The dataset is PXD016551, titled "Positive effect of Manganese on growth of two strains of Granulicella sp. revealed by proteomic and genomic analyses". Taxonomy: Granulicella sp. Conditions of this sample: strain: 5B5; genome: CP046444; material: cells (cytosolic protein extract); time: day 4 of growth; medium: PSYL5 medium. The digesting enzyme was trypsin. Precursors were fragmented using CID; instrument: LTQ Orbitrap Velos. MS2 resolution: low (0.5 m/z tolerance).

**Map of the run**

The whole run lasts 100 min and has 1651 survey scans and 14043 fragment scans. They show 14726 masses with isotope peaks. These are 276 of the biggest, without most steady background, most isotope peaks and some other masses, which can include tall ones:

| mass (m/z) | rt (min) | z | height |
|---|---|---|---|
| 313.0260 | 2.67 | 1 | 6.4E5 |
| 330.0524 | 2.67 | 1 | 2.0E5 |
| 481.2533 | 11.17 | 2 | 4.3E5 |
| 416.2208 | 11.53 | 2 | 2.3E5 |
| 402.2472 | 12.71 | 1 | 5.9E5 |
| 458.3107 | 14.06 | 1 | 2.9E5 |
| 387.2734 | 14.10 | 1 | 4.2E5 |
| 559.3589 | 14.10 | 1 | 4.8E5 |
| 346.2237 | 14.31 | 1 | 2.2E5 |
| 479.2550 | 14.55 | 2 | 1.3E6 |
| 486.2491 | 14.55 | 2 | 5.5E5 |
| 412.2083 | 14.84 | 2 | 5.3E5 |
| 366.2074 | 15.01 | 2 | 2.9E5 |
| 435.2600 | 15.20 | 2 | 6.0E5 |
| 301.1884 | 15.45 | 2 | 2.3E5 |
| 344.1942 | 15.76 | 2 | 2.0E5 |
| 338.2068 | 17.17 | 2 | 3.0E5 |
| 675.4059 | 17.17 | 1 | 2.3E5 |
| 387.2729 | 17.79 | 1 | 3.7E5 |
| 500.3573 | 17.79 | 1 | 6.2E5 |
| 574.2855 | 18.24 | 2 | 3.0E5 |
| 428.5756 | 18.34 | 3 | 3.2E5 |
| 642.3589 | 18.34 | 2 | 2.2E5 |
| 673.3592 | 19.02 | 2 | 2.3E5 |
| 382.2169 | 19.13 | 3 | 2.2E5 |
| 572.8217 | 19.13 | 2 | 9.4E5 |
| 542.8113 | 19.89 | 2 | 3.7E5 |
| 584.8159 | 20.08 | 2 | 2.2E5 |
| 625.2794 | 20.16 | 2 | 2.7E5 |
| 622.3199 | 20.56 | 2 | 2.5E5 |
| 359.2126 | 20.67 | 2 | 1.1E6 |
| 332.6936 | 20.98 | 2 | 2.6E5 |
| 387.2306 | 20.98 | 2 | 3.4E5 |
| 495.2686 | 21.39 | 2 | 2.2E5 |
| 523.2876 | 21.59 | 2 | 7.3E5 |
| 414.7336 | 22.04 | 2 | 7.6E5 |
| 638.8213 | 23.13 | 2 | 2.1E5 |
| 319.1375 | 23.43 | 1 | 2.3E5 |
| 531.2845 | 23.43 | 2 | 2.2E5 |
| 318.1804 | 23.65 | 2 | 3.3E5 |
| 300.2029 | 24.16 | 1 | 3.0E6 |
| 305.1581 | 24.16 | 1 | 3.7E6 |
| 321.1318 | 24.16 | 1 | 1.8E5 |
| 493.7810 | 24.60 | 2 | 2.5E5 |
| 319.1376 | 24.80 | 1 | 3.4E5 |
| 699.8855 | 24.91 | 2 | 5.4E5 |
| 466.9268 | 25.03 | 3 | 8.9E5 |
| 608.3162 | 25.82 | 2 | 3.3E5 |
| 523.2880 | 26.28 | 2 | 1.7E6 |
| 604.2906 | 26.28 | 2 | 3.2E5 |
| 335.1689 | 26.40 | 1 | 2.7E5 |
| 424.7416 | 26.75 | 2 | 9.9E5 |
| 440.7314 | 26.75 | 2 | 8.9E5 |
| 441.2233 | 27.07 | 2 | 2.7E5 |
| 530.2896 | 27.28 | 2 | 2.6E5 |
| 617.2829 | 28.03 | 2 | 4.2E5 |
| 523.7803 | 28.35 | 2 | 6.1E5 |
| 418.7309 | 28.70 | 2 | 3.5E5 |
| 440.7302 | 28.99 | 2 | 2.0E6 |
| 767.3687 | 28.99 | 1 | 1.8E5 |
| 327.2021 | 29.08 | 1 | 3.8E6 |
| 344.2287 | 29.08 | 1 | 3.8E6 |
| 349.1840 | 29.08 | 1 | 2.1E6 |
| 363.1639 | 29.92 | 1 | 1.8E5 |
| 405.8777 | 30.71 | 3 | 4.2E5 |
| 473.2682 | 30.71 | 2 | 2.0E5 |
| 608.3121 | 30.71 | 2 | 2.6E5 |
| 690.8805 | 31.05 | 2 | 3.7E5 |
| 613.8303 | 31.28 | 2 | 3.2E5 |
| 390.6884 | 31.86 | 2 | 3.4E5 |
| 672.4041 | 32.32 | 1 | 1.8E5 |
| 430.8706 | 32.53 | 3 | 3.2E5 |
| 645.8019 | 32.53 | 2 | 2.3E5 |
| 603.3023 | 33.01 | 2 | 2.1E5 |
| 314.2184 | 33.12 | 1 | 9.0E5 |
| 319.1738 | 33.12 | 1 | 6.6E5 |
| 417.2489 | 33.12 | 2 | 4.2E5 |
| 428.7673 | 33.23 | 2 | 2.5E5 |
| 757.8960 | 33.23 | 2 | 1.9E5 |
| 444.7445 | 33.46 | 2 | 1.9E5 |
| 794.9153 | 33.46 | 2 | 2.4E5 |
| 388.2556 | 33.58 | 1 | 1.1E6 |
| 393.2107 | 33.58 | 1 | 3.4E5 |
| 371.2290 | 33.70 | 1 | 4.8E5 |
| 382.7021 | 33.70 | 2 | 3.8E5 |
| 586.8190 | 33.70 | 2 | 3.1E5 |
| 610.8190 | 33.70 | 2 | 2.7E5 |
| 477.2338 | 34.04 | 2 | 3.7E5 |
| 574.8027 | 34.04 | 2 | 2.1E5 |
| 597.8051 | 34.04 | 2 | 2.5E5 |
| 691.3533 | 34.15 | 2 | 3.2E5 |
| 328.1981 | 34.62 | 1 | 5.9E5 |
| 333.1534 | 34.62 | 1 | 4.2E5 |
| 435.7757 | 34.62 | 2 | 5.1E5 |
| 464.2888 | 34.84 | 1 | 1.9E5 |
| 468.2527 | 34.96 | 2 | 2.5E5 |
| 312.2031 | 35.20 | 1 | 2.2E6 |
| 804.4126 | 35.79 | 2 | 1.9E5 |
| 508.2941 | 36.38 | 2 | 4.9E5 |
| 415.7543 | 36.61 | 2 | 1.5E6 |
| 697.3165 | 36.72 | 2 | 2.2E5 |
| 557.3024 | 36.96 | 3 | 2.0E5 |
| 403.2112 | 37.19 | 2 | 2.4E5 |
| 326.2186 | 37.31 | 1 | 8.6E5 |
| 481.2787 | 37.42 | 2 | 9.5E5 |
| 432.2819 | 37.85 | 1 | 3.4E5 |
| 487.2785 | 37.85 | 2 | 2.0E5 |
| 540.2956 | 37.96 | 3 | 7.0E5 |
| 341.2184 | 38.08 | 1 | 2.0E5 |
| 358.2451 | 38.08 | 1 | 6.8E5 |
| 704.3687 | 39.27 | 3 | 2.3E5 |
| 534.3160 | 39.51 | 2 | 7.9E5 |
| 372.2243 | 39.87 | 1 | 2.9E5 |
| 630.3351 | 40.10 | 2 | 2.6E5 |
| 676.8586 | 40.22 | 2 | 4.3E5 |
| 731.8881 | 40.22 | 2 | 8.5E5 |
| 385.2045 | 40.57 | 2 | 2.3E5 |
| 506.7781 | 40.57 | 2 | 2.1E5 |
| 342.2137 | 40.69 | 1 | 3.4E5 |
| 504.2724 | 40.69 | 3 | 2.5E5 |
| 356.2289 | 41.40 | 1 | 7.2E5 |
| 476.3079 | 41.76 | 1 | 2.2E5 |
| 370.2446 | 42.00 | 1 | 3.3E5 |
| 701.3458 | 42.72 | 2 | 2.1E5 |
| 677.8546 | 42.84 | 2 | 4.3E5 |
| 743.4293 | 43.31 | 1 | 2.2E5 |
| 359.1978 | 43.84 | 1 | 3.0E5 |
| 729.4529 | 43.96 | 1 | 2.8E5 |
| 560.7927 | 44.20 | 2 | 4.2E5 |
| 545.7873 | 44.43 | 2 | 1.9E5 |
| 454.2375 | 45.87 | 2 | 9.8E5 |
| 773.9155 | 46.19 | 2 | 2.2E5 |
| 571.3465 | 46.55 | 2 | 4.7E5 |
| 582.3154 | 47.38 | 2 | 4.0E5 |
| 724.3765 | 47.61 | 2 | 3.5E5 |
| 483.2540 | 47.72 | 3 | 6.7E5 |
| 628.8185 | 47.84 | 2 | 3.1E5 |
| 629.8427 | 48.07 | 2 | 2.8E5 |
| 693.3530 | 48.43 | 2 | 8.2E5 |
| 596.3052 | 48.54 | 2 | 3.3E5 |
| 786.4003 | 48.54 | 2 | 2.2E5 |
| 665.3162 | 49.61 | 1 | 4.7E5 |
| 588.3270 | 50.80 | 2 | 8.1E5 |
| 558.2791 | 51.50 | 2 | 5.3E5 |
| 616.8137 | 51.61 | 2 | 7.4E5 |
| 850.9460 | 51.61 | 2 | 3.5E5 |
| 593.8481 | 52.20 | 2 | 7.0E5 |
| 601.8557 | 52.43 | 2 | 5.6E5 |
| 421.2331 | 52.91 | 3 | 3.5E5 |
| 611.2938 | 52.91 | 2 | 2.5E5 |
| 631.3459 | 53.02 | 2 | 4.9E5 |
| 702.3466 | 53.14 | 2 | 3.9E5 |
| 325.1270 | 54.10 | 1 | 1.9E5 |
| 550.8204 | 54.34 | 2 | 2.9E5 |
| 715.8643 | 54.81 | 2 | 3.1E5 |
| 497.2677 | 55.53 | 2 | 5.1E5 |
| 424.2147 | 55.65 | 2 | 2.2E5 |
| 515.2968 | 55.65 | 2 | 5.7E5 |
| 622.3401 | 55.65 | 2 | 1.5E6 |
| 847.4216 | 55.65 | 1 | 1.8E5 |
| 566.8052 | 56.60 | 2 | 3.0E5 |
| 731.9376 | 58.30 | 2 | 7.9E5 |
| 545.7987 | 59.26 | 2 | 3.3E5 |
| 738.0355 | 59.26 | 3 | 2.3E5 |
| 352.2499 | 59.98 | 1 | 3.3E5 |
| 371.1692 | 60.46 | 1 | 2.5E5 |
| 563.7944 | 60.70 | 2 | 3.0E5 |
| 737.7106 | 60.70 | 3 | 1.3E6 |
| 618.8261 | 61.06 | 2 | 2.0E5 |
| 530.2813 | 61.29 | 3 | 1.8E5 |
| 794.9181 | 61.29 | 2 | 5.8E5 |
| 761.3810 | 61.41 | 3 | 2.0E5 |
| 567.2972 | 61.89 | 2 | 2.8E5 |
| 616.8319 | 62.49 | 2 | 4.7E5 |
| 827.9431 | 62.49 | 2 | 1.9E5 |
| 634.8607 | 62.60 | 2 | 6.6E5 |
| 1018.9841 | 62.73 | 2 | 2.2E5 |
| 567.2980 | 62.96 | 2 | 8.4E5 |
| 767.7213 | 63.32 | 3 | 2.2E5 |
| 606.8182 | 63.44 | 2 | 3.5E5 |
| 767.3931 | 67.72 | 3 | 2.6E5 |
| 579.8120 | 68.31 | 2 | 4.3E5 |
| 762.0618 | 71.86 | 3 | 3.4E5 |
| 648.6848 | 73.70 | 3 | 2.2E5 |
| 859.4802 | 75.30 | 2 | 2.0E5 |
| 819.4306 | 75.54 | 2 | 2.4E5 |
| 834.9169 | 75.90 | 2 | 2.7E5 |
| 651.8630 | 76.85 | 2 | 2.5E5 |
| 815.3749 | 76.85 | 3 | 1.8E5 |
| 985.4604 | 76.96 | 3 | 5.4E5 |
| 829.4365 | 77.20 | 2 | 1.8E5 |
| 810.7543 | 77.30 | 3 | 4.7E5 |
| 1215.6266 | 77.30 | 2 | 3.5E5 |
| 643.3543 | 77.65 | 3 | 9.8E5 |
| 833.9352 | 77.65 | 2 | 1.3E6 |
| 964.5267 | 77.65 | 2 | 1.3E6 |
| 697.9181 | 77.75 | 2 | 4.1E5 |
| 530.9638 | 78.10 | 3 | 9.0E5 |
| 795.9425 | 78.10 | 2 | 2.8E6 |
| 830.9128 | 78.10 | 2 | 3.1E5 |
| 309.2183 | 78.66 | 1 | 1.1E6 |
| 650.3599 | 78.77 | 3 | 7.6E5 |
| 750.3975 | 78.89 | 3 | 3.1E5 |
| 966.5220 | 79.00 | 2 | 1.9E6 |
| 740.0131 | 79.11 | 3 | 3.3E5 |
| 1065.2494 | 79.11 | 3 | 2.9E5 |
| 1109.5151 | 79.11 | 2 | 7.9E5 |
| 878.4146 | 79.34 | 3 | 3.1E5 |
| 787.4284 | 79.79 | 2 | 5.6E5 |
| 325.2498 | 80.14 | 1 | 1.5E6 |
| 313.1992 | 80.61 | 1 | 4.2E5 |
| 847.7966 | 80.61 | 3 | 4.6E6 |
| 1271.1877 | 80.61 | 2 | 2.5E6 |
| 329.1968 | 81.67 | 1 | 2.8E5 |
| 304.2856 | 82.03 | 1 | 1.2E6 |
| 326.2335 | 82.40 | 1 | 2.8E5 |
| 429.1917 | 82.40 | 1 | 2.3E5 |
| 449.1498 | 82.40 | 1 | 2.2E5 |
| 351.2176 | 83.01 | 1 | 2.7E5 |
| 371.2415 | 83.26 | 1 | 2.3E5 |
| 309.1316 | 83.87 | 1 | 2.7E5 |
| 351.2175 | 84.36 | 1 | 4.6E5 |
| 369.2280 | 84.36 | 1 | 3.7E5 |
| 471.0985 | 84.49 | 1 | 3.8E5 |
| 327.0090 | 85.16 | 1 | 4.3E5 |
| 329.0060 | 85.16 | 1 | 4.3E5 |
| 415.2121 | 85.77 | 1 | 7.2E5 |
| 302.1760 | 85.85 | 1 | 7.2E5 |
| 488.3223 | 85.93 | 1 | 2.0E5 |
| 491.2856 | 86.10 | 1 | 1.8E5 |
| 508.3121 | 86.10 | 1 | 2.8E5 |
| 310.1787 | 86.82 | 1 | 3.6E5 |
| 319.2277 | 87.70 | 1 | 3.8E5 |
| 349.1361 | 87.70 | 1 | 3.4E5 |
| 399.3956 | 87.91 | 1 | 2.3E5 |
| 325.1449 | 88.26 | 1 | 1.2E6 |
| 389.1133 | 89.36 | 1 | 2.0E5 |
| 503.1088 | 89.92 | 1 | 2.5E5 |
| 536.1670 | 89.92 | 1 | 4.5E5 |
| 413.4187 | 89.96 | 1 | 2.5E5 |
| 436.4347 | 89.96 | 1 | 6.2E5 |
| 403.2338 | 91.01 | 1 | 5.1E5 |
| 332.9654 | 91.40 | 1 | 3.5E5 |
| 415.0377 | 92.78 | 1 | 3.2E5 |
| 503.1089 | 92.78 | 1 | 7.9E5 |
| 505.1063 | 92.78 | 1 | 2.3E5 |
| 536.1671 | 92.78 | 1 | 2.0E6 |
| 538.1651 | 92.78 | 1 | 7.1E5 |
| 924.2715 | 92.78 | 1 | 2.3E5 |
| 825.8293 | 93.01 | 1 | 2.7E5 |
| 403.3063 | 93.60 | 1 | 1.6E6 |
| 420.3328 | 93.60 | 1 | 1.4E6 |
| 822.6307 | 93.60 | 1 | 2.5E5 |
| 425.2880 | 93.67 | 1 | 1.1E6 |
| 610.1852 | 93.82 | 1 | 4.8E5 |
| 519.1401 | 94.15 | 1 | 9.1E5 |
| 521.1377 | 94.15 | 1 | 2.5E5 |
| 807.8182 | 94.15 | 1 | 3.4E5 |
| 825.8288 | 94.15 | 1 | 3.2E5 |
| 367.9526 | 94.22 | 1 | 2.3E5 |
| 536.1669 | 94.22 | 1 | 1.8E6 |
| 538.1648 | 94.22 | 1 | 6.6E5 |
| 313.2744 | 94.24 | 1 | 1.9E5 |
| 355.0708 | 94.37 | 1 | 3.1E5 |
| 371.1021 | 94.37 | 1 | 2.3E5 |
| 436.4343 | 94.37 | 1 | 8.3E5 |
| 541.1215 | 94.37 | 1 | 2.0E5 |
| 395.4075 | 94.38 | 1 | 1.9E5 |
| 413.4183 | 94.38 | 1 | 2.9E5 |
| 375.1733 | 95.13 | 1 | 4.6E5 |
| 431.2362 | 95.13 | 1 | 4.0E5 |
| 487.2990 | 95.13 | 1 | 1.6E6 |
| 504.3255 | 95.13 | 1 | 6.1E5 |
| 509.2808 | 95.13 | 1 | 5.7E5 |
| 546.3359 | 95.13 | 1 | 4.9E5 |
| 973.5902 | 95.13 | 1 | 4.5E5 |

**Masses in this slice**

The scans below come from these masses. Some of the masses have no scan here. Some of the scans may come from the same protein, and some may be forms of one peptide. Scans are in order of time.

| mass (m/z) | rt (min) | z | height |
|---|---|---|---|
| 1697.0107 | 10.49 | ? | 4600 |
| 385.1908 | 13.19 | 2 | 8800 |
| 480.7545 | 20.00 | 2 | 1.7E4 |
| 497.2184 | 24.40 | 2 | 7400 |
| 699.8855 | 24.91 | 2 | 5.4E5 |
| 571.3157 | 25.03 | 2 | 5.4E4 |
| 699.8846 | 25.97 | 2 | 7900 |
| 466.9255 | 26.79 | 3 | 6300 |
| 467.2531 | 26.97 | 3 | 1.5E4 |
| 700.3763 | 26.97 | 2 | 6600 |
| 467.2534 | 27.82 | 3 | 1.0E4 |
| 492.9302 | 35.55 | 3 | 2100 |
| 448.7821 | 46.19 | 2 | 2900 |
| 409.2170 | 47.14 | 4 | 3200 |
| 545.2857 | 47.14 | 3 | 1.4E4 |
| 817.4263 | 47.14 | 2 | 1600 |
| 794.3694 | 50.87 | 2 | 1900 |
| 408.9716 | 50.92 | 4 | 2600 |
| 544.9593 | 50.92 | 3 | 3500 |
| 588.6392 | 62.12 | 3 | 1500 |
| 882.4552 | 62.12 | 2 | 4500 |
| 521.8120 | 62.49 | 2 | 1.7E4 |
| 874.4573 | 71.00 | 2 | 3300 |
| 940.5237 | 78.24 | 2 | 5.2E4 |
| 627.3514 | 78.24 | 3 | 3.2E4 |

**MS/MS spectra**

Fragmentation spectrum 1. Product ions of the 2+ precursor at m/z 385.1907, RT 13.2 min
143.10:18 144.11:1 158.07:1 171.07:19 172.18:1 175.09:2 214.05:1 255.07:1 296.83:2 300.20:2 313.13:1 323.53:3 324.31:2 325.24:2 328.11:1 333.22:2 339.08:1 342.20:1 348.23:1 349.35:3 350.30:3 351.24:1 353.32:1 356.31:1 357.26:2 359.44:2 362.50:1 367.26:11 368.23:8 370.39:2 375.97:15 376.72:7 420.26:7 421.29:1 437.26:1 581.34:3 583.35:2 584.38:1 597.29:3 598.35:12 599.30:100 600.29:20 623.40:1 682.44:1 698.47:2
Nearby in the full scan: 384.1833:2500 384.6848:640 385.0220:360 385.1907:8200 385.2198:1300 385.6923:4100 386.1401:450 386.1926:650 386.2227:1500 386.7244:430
Putative IDs: no reliable match

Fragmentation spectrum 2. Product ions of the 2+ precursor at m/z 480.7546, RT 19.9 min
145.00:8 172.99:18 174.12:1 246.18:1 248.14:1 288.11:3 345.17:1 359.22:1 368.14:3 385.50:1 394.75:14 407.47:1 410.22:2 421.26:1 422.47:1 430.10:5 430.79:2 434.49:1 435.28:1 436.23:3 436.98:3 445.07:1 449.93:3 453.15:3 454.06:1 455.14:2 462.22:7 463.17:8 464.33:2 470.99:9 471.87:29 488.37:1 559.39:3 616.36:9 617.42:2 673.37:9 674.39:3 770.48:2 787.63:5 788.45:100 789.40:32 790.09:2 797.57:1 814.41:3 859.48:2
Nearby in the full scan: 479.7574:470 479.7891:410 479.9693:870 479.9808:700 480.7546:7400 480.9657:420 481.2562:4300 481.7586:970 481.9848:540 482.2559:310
Putative IDs:
* TAN[+0.9840]GGAEIVK [confident]
Source protein: Malate dehydrogenase (mdh, A0A7W7ZG11, Granulicella aggregans)
Annotation:
- 145.00: a2
- 172.99: b2
- 288.11: b3
- 394.75: y8^2
- 471.87: parent-H2O^2
- 559.39: y5
- 616.36: y6
- 617.42: y6+i
- 673.37: y7
- 674.39: y7+i
- 788.45: y8
- 789.40: y8+i
- 814.41: b9

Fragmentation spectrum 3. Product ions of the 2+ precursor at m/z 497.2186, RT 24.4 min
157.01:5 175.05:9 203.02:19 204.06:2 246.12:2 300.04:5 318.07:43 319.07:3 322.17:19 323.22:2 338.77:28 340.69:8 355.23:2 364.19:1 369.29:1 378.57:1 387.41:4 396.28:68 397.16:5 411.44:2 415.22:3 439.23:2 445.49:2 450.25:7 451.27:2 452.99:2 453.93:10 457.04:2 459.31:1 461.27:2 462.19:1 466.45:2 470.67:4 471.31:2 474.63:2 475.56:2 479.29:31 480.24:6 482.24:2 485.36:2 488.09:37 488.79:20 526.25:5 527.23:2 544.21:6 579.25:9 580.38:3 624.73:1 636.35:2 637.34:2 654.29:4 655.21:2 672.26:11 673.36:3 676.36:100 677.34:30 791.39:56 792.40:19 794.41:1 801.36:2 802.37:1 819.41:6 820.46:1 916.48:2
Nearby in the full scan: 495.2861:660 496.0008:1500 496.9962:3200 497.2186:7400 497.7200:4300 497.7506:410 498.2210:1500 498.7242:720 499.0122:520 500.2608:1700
Putative IDs:
* SDDPEQFR [confident]
Source protein: Uncharacterized DUF497 family protein (HDF16_006324, A0A7W7ZKW0, Granulicella aggregans)
Annotation:
- 157.01: y1-H2O
- 175.05: a2 or y1
- 203.02: b2
- 300.04: b3-H2O
- 318.07: b3
- 322.17: y2
- 338.77: y5^2
- 396.28: y6^2
- 415.22: b4
- 450.25: y3
- 451.27: y3+i
- 453.93: y7^2
- 488.09: parent-H2O^2
- 526.25: b5-H2O
- 527.23: b5-H2O+i
- 544.21: b5
- 579.25: y4
- 580.38: y4+i
- 654.29: b6-H2O
- 672.26: b6
- 673.36: b6+i
- 676.36: y5
- 677.34: y5+i
- 791.39: y6
- 792.40: y6+i
- 819.41: b7
- 820.46: b7+i

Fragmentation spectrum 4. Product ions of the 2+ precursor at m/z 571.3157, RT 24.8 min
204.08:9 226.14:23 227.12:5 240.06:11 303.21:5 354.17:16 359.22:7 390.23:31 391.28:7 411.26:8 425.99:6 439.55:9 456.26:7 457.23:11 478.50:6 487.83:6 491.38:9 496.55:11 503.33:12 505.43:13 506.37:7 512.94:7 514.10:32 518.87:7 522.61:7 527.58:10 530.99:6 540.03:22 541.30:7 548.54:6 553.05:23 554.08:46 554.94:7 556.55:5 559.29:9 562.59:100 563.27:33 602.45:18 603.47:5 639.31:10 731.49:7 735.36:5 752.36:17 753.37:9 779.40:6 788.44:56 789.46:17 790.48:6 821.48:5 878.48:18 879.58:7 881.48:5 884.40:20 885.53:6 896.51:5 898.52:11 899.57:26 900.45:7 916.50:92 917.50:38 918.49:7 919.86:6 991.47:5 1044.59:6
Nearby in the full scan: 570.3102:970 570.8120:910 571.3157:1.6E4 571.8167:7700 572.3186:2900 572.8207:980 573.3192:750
Putative IDs:
* PQQGEVISVGK [confident]
Source protein: Co-chaperonin GroES (groES, A0A4Q0T2Y8, Granulicella sibirica)
Annotation:
- 204.08: y2
- 226.14: b2
- 303.21: y3
- 354.17: b3
- 390.23: y4
- 391.28: y4+i
- 411.26: b4
- 503.33: y5
- 562.59: parent-H2O^2
- 563.27: parent-NH3^2
- 602.45: y6
- 603.47: y6+i
- 639.31: b6
- 731.49: y7
- 735.36: b7-NH3
- 752.36: b7
- 753.37: b7+i
- 788.44: y8
- 789.46: y8+i
- 821.48: b8-H2O
- 898.52: y9-H2O
- 899.57: y9-NH3
- 900.45: y9-NH3+i
- 916.50: y9
- 917.50: y9+i
- 1044.59: y10

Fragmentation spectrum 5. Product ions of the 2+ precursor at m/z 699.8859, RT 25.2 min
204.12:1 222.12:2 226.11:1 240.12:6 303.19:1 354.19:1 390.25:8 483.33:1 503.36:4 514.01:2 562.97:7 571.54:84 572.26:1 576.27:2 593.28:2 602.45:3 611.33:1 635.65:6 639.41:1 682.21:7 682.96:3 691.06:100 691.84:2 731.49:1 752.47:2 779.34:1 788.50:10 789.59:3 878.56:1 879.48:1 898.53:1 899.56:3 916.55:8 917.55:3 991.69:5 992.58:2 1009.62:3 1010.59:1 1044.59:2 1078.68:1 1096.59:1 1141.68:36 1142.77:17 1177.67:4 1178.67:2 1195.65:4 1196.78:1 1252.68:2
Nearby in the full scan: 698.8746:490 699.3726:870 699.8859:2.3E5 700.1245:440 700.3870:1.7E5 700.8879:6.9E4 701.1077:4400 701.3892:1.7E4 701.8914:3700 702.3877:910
Relative to scan 4, this peptide measures about 257.14 Da heavier. The peaks in common include that scan's y3, y4, y5, y6, y8 and y9. Shifted by that mass: scan 4's b7 to 1009.62 (b9 here).
Putative IDs:
* EKPQQGEVISVGK [confident]
Source protein: Co-chaperonin GroES (groES, A0A4Q0T2Y8, Granulicella sibirica)
Annotation:
- 240.12: b2-H2O
- 303.19: y3
- 390.25: y4
- 503.36: y5
- 571.54: y11^2
- 602.45: y6
- 635.65: y12^2
- 691.06: parent-H2O^2
- 788.50: y8
- 789.59: y8+i
- 899.56: y9-NH3
- 916.55: y9
- 917.55: y9+i
- 991.69: b9-H2O
- 1009.62: b9
- 1010.59: b9+i
- 1096.59: b10
- 1141.68: y11
- 1142.77: y11+i
- 1177.67: b11-H2O
- 1195.65: b11
- 1196.78: b11+i

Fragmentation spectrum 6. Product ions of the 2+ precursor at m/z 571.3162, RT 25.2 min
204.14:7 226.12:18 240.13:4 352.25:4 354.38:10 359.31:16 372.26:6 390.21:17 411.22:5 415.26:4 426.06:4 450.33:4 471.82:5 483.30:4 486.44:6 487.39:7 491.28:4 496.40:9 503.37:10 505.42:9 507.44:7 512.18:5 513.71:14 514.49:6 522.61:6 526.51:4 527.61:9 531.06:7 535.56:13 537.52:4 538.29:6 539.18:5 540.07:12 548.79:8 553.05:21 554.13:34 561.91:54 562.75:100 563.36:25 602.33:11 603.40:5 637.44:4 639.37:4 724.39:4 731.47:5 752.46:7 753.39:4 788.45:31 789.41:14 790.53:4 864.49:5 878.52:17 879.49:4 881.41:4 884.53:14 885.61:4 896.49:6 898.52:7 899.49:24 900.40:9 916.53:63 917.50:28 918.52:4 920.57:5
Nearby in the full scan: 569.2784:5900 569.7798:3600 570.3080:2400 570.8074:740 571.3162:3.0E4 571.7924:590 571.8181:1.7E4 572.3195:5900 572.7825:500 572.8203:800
Same precursor as scan 4 and at about the same time. Shared peaks include scan 4's b7, y2, y4, y5, y6, y7, y8 and y9.
Putative IDs:
* PQQGEVISVGK [confident]
Source protein: Co-chaperonin GroES (groES, A0A4Q0T2Y8, Granulicella sibirica)
Annotation:
- 204.14: y2
- 226.12: b2
- 354.38: b3
- 372.26: y4-H2O
- 390.21: y4
- 411.22: b4
- 503.37: y5
- 562.75: parent-H2O^2
- 602.33: y6
- 603.40: y6+i
- 639.37: b6
- 724.39: a7
- 731.47: y7
- 752.46: b7
- 753.39: b7+i
- 788.45: y8
- 789.41: y8+i
- 898.52: y9-H2O
- 899.49: y9-NH3
- 900.40: y9-NH3+i
- 916.53: y9
- 917.50: y9+i
- 920.57: b9-H2O

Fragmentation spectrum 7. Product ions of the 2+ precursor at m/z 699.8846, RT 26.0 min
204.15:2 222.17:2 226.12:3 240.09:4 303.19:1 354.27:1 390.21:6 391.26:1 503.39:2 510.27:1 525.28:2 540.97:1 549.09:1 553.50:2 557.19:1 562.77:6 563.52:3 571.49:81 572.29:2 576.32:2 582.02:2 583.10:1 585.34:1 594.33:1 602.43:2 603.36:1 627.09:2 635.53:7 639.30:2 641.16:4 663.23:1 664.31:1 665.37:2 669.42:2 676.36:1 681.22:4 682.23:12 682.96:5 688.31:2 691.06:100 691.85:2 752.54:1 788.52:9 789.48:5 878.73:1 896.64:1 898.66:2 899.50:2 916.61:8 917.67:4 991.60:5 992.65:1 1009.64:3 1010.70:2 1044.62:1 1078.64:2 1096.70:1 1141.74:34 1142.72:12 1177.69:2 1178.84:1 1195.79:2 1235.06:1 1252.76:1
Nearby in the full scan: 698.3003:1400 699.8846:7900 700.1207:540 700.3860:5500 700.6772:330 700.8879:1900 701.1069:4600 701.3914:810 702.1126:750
The same precursor as scan 5. Shared peaks include scan 5's y4, y5, y6, y8, y9, y11, y11^2 and y12^2.
Putative IDs:
* EKPQQGEVISVGK [confident]
Source protein: Co-chaperonin GroES (groES, A0A4Q0T2Y8, Granulicella sibirica)
Annotation:
- 240.09: b2-H2O
- 390.21: y4
- 391.26: y4+i
- 503.39: y5
- 571.49: y11^2
- 602.43: y6
- 635.53: y12^2
- 691.06: parent-H2O^2
- 788.52: y8
- 789.48: y8+i
- 916.61: y9
- 917.67: y9+i
- 991.60: b9-H2O
- 1009.64: b9
- 1010.70: b9+i
- 1141.74: y11
- 1142.72: y11+i
- 1177.69: b11-H2O
- 1178.84: b11-H2O+i

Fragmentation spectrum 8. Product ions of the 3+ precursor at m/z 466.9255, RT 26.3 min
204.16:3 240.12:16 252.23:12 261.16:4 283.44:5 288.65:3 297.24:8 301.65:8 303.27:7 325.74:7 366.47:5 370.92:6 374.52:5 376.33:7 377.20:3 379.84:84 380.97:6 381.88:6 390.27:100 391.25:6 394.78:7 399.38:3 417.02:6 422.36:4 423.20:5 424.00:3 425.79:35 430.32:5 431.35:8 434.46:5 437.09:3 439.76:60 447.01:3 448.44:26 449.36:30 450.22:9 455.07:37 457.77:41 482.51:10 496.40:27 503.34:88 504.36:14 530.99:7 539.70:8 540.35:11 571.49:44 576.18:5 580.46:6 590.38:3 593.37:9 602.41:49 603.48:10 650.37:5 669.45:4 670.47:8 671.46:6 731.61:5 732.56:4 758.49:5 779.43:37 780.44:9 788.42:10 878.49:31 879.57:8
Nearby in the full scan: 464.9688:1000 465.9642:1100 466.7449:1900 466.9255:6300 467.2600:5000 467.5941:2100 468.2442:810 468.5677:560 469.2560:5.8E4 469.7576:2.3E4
Same neutral mass as scan 7, at another charge and at about the same time. Recurring here: scan 7's y4, y5, y6, y8 and y11^2.
Putative IDs:
* EKPQQGEVISVGK [confident]
Source protein: Co-chaperonin GroES (groES, A0A4Q0T2Y8, Granulicella sibirica)
Annotation:
- 204.16: y2
- 240.12: b2-H2O
- 252.23: y5^2
- 301.65: y6^2
- 303.27: y3
- 366.47: y7^2
- 390.27: y4
- 391.25: y4+i
- 394.78: y8^2
- 399.38: b7^2
- 439.76: b8-H2O^2
- 496.40: b9-H2O^2
- 503.34: y5
- 504.36: y5+i
- 571.49: y11^2
- 593.37: b5-H2O
- 602.41: y6
- 603.48: y6+i
- 788.42: y8

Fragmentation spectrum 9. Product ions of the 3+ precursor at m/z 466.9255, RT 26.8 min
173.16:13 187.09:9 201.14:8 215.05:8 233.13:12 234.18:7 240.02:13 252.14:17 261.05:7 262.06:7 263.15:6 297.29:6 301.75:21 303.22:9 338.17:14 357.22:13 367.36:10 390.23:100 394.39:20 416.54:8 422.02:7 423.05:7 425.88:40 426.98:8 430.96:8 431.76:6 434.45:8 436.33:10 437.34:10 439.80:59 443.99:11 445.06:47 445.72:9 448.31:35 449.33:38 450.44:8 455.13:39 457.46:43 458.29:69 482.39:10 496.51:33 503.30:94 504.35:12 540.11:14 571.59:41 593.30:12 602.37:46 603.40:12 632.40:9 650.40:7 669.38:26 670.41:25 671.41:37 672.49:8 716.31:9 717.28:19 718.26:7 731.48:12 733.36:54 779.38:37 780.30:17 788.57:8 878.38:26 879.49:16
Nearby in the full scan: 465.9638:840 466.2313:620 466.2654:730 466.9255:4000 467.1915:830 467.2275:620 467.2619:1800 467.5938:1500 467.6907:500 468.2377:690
Same precursor as scan 8 and at about the same time. Recurring here: that scan's y3, y4, y5, y5^2, y6, y6^2, y8 and y11^2.
Putative IDs:
* EKPQQGEVISVGK [confident]
Source protein: Co-chaperonin GroES (groES, A0A4Q0T2Y8, Granulicella sibirica)
Annotation:
- 187.09: y2-NH3
- 240.02: b2-H2O
- 252.14: y5^2
- 301.75: y6^2
- 303.22: y3
- 338.17: b3-NH3
- 390.23: y4
- 503.30: y5
- 504.35: y5+i
- 571.59: y11^2
- 593.30: b5-H2O
- 602.37: y6
- 603.40: y6+i
- 650.40: b6-H2O
- 731.48: y7
- 788.57: y8
- 878.38: b8-H2O
- 879.49: b8-H2O+i

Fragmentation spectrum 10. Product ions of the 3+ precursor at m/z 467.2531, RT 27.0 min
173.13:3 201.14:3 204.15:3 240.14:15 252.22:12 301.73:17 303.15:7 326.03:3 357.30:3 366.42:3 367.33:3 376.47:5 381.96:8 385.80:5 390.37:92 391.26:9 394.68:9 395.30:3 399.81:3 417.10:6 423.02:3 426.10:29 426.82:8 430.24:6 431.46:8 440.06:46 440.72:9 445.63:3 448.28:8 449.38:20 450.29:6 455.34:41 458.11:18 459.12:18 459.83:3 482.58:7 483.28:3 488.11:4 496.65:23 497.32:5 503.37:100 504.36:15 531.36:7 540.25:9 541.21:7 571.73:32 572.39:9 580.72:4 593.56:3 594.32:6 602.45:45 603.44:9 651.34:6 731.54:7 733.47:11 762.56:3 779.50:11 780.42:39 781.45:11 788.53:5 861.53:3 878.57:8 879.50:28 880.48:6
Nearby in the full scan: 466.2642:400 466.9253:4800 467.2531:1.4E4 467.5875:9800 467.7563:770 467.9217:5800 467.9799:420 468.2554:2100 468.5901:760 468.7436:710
Relative to scan 5, the neutral mass is about 0.98 Da heavier. Recurring here: scan 5's y3, y4, y5, y6, y8 and y11^2.
Putative IDs:
* EKPQQ[+0.9840]GEVISVGK [fairly confident]
* EKPQ[+0.9840]QGEVISVGK [doubtful]
Source protein: Co-chaperonin GroES (groES, A0A4Q0T2Y8, Granulicella sibirica)
Annotation, taking the likeliest candidate:
- 204.15: y2
- 240.14: b2-H2O
- 252.22: y5^2
- 301.73: y6^2
- 303.15: y3
- 366.42: y7^2
- 390.37: y4
- 391.26: y4+i
- 394.68: y8^2
- 399.81: b7^2
- 449.38: b8^2
- 455.34: a4
- 459.12: y9^2
- 483.28: b4
- 503.37: y5
- 504.36: y5+i
- 540.25: b10-H2O^2
- 571.73: y11^2
- 594.32: b5-H2O
- 602.45: y6
- 603.44: y6+i
- 731.54: y7
- 780.42: b7-H2O
- 781.45: b7-H2O+i
- 788.53: y8
- 879.50: b8-H2O

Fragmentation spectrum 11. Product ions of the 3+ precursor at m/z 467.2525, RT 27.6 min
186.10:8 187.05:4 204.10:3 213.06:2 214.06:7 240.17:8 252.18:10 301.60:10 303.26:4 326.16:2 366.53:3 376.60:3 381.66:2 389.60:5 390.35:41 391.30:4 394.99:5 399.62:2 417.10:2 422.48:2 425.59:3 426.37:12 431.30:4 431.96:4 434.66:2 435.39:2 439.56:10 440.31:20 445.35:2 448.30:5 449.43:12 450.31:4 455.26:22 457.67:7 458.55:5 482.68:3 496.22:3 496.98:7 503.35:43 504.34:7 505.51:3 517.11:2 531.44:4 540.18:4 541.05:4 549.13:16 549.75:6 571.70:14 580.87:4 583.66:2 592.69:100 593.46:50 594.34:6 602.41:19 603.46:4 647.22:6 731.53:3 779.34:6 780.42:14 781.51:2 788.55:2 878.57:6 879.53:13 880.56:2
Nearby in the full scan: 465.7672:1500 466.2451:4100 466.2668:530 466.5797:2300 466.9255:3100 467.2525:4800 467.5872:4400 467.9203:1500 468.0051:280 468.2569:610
Same precursor as scan 10. A modification may sit on another residue here, which would move the fragments between the two sites. Shared peaks include that scan's y4, y5, y5^2, y6, y6^2, y7, y8 and y11^2.
Putative IDs:
* EKPQ[+0.9840]QGEVISVGK [leaning]
* EKPQQ[+0.9840]GEVISVGK [doubtful]
Source protein: Co-chaperonin GroES (groES, A0A4Q0T2Y8, Granulicella sibirica)
Annotation, taking the likeliest candidate:
- 204.10: y2
- 240.17: b2-H2O
- 252.18: y5^2
- 301.60: y6^2
- 303.26: y3
- 390.35: y4
- 391.30: y4+i
- 440.31: b8-H2O^2
- 449.43: b8^2
- 503.35: y5
- 504.34: y5+i
- 549.13: b10^2
- 571.70: y11^2
- 602.41: y6
- 603.46: y6+i
- 731.53: y7
- 780.42: b7-H2O
- 781.51: b7-H2O+i
- 788.55: y8
- 879.53: b8-H2O
- 880.56: b8-H2O+i

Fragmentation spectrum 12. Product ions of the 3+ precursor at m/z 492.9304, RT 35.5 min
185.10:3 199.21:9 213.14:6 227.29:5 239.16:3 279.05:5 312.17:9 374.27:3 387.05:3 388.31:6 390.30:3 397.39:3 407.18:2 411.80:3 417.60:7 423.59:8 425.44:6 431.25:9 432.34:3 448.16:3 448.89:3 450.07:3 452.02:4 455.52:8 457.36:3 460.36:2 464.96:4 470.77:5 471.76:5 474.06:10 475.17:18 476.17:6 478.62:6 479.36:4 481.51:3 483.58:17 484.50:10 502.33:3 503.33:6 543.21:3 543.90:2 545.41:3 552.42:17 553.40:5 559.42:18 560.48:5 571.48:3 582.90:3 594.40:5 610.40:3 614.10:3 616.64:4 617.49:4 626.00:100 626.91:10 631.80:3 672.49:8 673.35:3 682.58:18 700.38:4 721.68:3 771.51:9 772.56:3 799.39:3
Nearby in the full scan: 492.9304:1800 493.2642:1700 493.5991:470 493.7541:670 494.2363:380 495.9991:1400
Putative IDs:
* LLM[+15.9949]EETKIDAAAR [confident]
Source protein: DUF507 domain-containing protein (HDF16_004547, A0A7W7ZHG7, Granulicella aggregans)
Annotation:
- 199.21: a2
- 227.29: b2
- 374.27: b3
- 388.31: y4
- 431.25: b7^2
- 552.42: y10^2
- 626.00: y11^2
- 682.58: y12^2

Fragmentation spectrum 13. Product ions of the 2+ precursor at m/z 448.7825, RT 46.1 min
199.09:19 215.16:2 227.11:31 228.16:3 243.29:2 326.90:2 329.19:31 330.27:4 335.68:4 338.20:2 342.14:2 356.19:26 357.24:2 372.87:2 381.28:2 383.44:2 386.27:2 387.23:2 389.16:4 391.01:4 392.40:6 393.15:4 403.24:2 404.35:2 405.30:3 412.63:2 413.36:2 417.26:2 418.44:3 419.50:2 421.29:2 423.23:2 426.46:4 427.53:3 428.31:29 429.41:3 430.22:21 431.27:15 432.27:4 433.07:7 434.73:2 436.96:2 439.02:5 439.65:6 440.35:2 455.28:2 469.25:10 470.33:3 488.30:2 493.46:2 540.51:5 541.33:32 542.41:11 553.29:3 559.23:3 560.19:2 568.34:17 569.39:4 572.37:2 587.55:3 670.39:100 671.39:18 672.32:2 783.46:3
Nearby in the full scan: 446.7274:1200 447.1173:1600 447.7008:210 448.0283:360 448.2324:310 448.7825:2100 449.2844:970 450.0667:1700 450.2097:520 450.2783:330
Putative IDs: none found

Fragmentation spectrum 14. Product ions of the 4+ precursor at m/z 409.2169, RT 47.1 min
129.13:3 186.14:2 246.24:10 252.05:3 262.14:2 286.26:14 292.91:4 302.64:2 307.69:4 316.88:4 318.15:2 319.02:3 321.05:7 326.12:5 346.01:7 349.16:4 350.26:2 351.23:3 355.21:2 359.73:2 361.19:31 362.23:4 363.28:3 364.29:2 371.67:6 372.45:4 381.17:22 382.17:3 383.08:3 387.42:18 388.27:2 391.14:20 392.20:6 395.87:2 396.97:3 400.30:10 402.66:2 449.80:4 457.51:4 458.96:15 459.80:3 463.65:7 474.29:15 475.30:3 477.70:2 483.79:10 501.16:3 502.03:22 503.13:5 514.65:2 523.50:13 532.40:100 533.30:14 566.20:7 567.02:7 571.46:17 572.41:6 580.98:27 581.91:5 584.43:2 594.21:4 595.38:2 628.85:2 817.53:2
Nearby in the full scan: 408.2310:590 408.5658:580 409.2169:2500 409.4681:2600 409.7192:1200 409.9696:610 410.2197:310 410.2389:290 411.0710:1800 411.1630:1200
Putative IDs:
* GKSN[+0.9840]DEGKVFPLDVK [fairly confident]
Source protein: Co-chaperonin GroES (groES, A0A4Q0T2Y8, Granulicella sibirica)
Annotation:
- 186.14: b2
- 246.24: y2
- 286.26: y5^2
- 361.19: y3
- 362.23: y3+i
- 400.30: b8-H2O^2 or y7-H2O^2
- 458.96: b9^2
- 474.29: y4
- 475.30: y4+i
- 483.79: y13^3
- 502.03: y9^2
- 523.50: b10-H2O^2
- 532.40: b10^2
- 571.46: y5
- 572.41: y5+i
- 580.98: b11^2

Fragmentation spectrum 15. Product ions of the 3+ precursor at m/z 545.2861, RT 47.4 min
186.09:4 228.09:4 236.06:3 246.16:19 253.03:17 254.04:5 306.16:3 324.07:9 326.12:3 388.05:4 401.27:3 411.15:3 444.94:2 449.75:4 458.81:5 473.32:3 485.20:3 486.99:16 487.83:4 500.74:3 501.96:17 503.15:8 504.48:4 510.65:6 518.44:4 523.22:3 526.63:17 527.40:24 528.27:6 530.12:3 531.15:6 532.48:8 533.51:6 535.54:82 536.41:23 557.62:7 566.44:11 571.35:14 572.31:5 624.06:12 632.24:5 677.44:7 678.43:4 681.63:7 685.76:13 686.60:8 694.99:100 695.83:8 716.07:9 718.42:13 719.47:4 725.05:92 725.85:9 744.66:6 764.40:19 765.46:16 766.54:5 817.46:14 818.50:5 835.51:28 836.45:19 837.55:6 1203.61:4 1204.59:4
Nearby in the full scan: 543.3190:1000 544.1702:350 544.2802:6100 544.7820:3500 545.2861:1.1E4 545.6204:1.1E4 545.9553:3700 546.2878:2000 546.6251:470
Same neutral mass as scan 14, in a different charge state and at about the same time. The peaks in common include that scan's b2, b9^2, b10^2, y2, y5 and y9^2.
Putative IDs:
* GKSN[+0.9840]DEGKVFPLDVK [confident]
Source protein: Co-chaperonin GroES (groES, A0A4Q0T2Y8, Granulicella sibirica)
Annotation:
- 186.09: b2
- 246.16: y2
- 449.75: b9-H2O^2
- 458.81: b9^2
- 473.32: y8^2
- 485.20: b5-H2O
- 501.96: y9^2
- 523.22: b10-H2O^2
- 526.63: y14^3
- 532.48: b10^2
- 566.44: y10^2
- 571.35: y5
- 572.31: y5+i
- 624.06: y11^2
- 632.24: b6
- 685.76: b13-H2O^2
- 694.99: b13^2
- 716.07: y13-H2O^2
- 718.42: y6
- 719.47: y6+i
- 725.05: y13^2
- 817.46: y7 or b8

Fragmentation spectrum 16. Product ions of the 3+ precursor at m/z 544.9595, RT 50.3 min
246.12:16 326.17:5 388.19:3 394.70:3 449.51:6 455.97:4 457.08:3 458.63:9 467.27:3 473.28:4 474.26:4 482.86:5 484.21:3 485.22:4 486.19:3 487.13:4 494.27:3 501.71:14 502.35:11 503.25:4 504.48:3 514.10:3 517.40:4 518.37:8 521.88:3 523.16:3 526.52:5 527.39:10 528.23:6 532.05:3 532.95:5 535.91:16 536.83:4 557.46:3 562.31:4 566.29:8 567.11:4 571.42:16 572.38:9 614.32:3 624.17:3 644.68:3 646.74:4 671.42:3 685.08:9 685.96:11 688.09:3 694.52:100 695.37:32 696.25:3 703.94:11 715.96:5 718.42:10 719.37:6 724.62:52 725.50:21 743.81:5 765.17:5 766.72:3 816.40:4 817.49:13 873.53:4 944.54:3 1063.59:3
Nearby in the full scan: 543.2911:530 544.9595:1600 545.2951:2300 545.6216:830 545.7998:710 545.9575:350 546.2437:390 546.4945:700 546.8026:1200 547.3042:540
Compared with scan 15, the neutral mass is about 0.98 Da lighter. Recurring here: that scan's b13^2, y2, y5, y6, y8^2, y9^2, y10^2 and y13^2.
Putative IDs:
* GKSNDEGKVFPLDVK [confident]
Source protein: Co-chaperonin GroES (groES, A0A4Q0T2Y8, Granulicella sibirica)
Annotation:
- 246.12: y2
- 458.63: b9^2
- 473.28: y8^2
- 484.21: b5-H2O
- 485.22: b5-NH3
- 501.71: y9^2
- 566.29: y10^2
- 571.42: y5
- 694.52: b13^2
- 718.42: y6
- 719.37: y6+i
- 724.62: y13^2
- 816.40: b8
- 817.49: y7

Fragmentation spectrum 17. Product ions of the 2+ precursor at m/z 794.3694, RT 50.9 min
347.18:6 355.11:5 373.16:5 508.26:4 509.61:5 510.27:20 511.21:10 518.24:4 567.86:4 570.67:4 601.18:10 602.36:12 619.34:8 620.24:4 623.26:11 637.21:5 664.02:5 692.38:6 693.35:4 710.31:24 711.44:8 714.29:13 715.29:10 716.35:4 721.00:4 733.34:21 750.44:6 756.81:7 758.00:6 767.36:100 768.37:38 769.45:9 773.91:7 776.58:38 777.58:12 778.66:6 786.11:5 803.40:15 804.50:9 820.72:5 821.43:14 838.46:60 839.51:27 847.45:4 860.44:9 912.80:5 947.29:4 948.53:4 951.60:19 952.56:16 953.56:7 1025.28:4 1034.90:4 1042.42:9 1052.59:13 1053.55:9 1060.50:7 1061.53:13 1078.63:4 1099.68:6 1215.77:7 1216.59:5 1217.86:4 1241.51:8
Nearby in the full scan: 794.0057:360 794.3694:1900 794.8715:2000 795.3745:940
Putative IDs:
* ENEYTLAGSIYN[+0.9840]GR [fairly confident]
Source protein: Ribonuclease G (HDF16_000837, A0A7W7ZA74, Granulicella aggregans)
Annotation:
- 347.18: y3
- 355.11: b3-H2O
- 373.16: b3
- 508.26: a4
- 510.27: y4
- 518.24: b4-H2O
- 619.34: b5-H2O
- 623.26: y5
- 637.21: b5
- 692.38: y6-H2O
- 710.31: y6
- 711.44: y6+i
- 733.34: b6-NH3
- 767.36: y7
- 768.37: y7+i
- 803.40: b7-H2O
- 804.50: b7-H2O+i
- 821.43: b7
- 838.46: y8
- 839.51: y8+i
- 860.44: b8-H2O
- 948.53: b9-NH3
- 951.60: y9
- 1052.59: y10
- 1053.55: y10+i
- 1060.50: b10-H2O
- 1061.53: b10-NH3
- 1078.63: b10
- 1215.77: y11
- 1216.59: y11+i
- 1241.51: b11

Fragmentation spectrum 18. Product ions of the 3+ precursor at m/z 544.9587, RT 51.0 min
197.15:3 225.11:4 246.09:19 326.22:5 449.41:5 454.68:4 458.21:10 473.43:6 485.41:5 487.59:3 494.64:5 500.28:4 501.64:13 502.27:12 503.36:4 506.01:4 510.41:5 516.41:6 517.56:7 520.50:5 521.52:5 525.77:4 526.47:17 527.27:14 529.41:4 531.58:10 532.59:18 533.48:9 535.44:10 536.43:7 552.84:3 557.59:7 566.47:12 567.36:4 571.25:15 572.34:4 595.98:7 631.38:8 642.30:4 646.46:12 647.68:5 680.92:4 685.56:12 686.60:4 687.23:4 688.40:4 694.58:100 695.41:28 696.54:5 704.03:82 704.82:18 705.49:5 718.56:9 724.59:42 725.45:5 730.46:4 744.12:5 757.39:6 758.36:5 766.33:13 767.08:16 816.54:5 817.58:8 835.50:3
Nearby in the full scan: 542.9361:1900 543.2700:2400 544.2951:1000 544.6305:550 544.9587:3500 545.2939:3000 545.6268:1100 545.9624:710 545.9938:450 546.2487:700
Same precursor as scan 16. Shared peaks include that scan's b9^2, b13^2, y2, y6, y7, y8^2, y10^2 and y13^2.
Putative IDs:
* GKSNDEGKVFPLDVK [confident]
Source protein: Co-chaperonin GroES (groES, A0A4Q0T2Y8, Granulicella sibirica)
Annotation:
- 246.09: y2
- 458.21: b9^2
- 473.43: y8^2
- 502.27: b5
- 503.36: b5+i
- 566.47: y10^2
- 571.25: y5 or b11-H2O^2
- 631.38: b6
- 680.92: y12^2
- 685.56: b13-H2O^2
- 694.58: b13^2
- 718.56: y6
- 724.59: y13^2
- 816.54: b8
- 817.58: y7

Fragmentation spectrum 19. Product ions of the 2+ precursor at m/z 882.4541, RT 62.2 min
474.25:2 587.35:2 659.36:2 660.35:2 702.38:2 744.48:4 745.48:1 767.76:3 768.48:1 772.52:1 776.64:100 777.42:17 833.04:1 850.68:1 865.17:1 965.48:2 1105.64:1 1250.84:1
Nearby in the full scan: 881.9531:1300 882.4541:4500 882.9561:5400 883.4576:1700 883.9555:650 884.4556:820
Putative IDs:
* VLPGM[+15.9949]QSSFVDIGLER [fairly confident]
Source protein: Ribonuclease G (HDF16_000837, A0A7W7ZA74, Granulicella aggregans)
Annotation:
- 474.25: y4
- 587.35: y5
- 702.38: y6
- 776.64: y14^2

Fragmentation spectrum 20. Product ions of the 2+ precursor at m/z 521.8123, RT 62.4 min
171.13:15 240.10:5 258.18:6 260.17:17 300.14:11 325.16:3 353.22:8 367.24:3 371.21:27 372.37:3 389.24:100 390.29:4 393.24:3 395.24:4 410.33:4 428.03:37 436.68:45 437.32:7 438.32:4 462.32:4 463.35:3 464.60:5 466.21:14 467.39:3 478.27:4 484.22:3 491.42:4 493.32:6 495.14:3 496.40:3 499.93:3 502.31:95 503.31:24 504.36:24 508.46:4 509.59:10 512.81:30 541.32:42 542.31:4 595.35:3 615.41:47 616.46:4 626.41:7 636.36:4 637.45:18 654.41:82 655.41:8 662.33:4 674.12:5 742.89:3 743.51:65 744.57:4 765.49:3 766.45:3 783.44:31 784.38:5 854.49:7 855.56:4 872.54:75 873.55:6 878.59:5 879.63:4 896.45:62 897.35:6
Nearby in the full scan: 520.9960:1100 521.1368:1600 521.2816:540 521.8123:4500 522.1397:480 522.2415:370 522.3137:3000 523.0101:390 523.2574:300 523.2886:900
Putative IDs:
* GLEQIIEIK [confident]
Source protein: Malate dehydrogenase (mdh, A0A7W7ZG11, Granulicella aggregans)
Annotation:
- 171.13: b2
- 260.17: y2
- 300.14: b3
- 371.21: y3-H2O
- 389.24: y3
- 390.29: y3+i
- 436.68: y7^2
- 493.32: y8^2
- 502.31: y4
- 503.31: y4+i
- 512.81: parent-H2O^2
- 541.32: b5
- 542.31: b5+i
- 615.41: y5
- 616.46: y5+i
- 626.41: a6
- 636.36: b6-H2O
- 637.45: b6-NH3
- 654.41: b6
- 655.41: b6+i
- 743.51: y6
- 744.57: y6+i
- 765.49: b7-H2O
- 783.44: b7
- 784.38: b7+i
- 854.49: y7-H2O
- 872.54: y7
- 873.55: y7+i
- 878.59: b8-H2O
- 896.45: b8
- 897.35: b8+i

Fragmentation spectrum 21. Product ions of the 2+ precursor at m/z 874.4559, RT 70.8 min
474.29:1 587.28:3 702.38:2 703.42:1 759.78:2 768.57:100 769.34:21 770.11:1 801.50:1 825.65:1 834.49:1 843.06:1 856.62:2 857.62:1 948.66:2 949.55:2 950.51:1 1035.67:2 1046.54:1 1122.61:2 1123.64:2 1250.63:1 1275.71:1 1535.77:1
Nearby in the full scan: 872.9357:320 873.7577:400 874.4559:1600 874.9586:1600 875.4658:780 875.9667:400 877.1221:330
Relative to scan 19, this peptide measures about 16.00 Da lighter. The peaks in common include that scan's y4, y5 and y6. Moved by the same mass, divided by the ion's charge: that scan's y14^2 to 768.57.
Putative IDs:
* VLPGMQSSFVDIGLER [confident]
Source protein: Ribonuclease G (HDF16_000837, A0A7W7ZA74, Granulicella aggregans)
Annotation:
- 474.29: y4
- 587.28: y5
- 702.38: y6
- 703.42: y6+i
- 768.57: y14^2
- 801.50: y7
- 1046.54: b10

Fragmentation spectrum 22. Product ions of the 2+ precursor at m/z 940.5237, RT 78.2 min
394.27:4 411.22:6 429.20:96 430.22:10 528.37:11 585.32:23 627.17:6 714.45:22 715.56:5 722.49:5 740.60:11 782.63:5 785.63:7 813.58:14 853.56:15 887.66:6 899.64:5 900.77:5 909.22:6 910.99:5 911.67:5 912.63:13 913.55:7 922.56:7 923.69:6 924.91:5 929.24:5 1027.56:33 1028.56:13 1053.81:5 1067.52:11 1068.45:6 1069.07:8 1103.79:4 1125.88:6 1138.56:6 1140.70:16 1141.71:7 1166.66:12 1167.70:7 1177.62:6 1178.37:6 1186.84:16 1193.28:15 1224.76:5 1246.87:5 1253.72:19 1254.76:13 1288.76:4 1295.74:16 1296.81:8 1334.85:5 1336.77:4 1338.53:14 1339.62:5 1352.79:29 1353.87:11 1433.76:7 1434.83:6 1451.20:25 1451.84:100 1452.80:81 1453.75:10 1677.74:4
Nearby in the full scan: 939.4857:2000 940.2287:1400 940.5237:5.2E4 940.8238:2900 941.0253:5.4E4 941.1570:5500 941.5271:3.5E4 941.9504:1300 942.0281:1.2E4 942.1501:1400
Putative IDs:
* ELADVVLLDVVEGVPQGK [tentative]
* ELADVVLIDVVEGVPQGK [tentative]
Source protein: Malate dehydrogenase (mdh, A0A7W7ZG11, Granulicella aggregans)
Annotation, taking the likeliest candidate:
- 411.22: b4-H2O
- 429.20: b4 or y4
- 528.37: y5 or b5
- 585.32: y6
- 714.45: y7
- 715.56: y7+i
- 722.49: b7-H2O
- 740.60: b7
- 813.58: y8
- 853.56: b8
- 912.63: y9
- 913.55: y9+i
- 1027.56: y10
- 1028.56: y10+i
- 1067.52: b10
- 1068.45: b10+i
- 1140.70: y11
- 1141.71: y11+i
- 1166.66: b11
- 1167.70: b11+i
- 1253.72: y12
- 1254.76: y12+i
- 1295.74: b12
- 1296.81: b12+i
- 1352.79: y13 or b13
- 1451.84: y14
- 1452.80: y14+i

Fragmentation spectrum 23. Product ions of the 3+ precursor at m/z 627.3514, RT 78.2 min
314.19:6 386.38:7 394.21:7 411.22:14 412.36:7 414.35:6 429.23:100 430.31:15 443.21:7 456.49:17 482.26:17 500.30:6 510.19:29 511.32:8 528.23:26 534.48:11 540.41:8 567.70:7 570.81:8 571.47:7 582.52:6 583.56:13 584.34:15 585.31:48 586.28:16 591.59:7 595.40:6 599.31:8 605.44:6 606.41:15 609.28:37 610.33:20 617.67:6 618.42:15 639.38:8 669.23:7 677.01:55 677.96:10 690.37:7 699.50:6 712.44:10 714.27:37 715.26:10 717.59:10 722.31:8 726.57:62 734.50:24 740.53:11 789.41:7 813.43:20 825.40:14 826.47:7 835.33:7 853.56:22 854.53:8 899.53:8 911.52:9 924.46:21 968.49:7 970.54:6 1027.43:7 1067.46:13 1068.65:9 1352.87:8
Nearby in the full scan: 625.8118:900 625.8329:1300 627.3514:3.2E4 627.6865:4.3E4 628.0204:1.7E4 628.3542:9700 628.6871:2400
Putative IDs:
* ELADVVLLDVVEGVPQGK [tentative]
* ELADVVLIDVVEGVPQGK [tentative]
Source protein: Malate dehydrogenase (mdh, A0A7W7ZG11, Granulicella aggregans)
Annotation, taking the likeliest candidate:
- 411.22: y4-H2O or b4-H2O
- 429.23: y4
- 430.31: y4+i
- 500.30: a5
- 510.19: b5-H2O or y5-H2O
- 528.23: y5 or b5
- 534.48: b10^2
- 570.81: y11^2
- 585.31: y6
- 586.28: y6+i
- 599.31: a6
- 609.28: b6-H2O
- 610.33: b6-H2O+i
- 618.42: y12-H2O^2
- 639.38: b12-H2O^2
- 677.01: y13^2 or b13^2
- 712.44: a7
- 714.27: y7
- 715.26: y7+i
- 717.59: b14-H2O^2 or y14-H2O^2
- 722.31: b7-H2O
- 726.57: y14^2 or b14^2
- 740.53: b7
- 813.43: y8
- 825.40: a8
- 835.33: b8-H2O
- 853.56: b8
- 854.53: b8+i
- 968.49: b9
- 1027.43: y10
- 1067.46: b10
- 1068.65: b10+i
- 1352.87: y13 or b13

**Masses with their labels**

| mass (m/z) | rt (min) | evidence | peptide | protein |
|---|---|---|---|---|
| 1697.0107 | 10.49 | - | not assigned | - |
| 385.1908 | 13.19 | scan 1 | not assigned | - |
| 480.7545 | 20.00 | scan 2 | TAN[+0.9840]GGAEIVK | mdh |
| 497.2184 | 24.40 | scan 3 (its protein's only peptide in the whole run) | SDDPEQFR | Uncharacterized DUF497 family protein (A0A7W7ZKW0) (rests on one peptide) |
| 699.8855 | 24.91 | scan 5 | EKPQQGEVISVGK | groES |
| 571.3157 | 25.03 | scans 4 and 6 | PQQGEVISVGK | groES |
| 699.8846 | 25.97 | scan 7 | EKPQQGEVISVGK | groES |
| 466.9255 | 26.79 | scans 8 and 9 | EKPQQGEVISVGK | groES |
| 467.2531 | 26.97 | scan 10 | EKPQQ[+0.9840]GEVISVGK (site uncertain) | groES |
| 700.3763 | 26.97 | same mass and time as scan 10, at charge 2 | EKPQQ[+0.9840]GEVISVGK (site uncertain) | groES |
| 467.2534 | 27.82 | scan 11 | EKPQ[+0.9840]QGEVISVGK (site uncertain) | groES |
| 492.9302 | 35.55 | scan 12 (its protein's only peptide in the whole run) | LLM[+15.9949]EETKIDAAAR | DUF507 domain-containing protein (A0A7W7ZHG7) (rests on one peptide) |
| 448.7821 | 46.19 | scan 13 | not assigned | - |
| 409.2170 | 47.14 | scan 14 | GKSN[+0.9840]DEGKVFPLDVK | groES |
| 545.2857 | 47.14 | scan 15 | GKSN[+0.9840]DEGKVFPLDVK | groES |
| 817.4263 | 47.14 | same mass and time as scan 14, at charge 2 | GKSN[+0.9840]DEGKVFPLDVK | groES |
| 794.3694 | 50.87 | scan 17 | ENEYTLAGSIYN[+0.9840]GR | Ribonuclease G (A0A7W7ZA74) |
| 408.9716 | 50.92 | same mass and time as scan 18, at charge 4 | GKSNDEGKVFPLDVK | groES |
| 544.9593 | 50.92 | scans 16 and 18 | GKSNDEGKVFPLDVK | groES |
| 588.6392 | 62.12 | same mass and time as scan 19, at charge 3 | VLPGM[+15.9949]QSSFVDIGLER | Ribonuclease G (A0A7W7ZA74) |
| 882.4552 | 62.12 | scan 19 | VLPGM[+15.9949]QSSFVDIGLER | Ribonuclease G (A0A7W7ZA74) |
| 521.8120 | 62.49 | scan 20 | GLEQIIEIK | mdh |
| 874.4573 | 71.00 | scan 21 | VLPGMQSSFVDIGLER | Ribonuclease G (A0A7W7ZA74) |
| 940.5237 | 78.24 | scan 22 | ELADVVLLDVVEGVPQGK (I or L uncertain) | mdh |
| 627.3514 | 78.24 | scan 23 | ELADVVLLDVVEGVPQGK (I or L uncertain) | mdh |

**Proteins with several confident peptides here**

- Scans 2, 20, 22 and 23: 3 peptides of Malate dehydrogenase (mdh, A0A7W7ZG11, Granulicella aggregans). These scans cover residues 25-42, 209-218 and 275-283 of its 309 residues.
- Scans 4, 5, 6, 7, 8, 9, 10, 11, 14, 15, 16 and 18: 3 peptides of Co-chaperonin GroES (groES, A0A4Q0T2Y8, Granulicella sibirica). These scans cover residues 35-62 of its 98 residues.
- Scans 17, 19 and 21: 2 peptides of Ribonuclease G (HDF16_000837, A0A7W7ZA74, Granulicella aggregans). These scans cover residues 32-45 and 49-64 of its 1299 residues.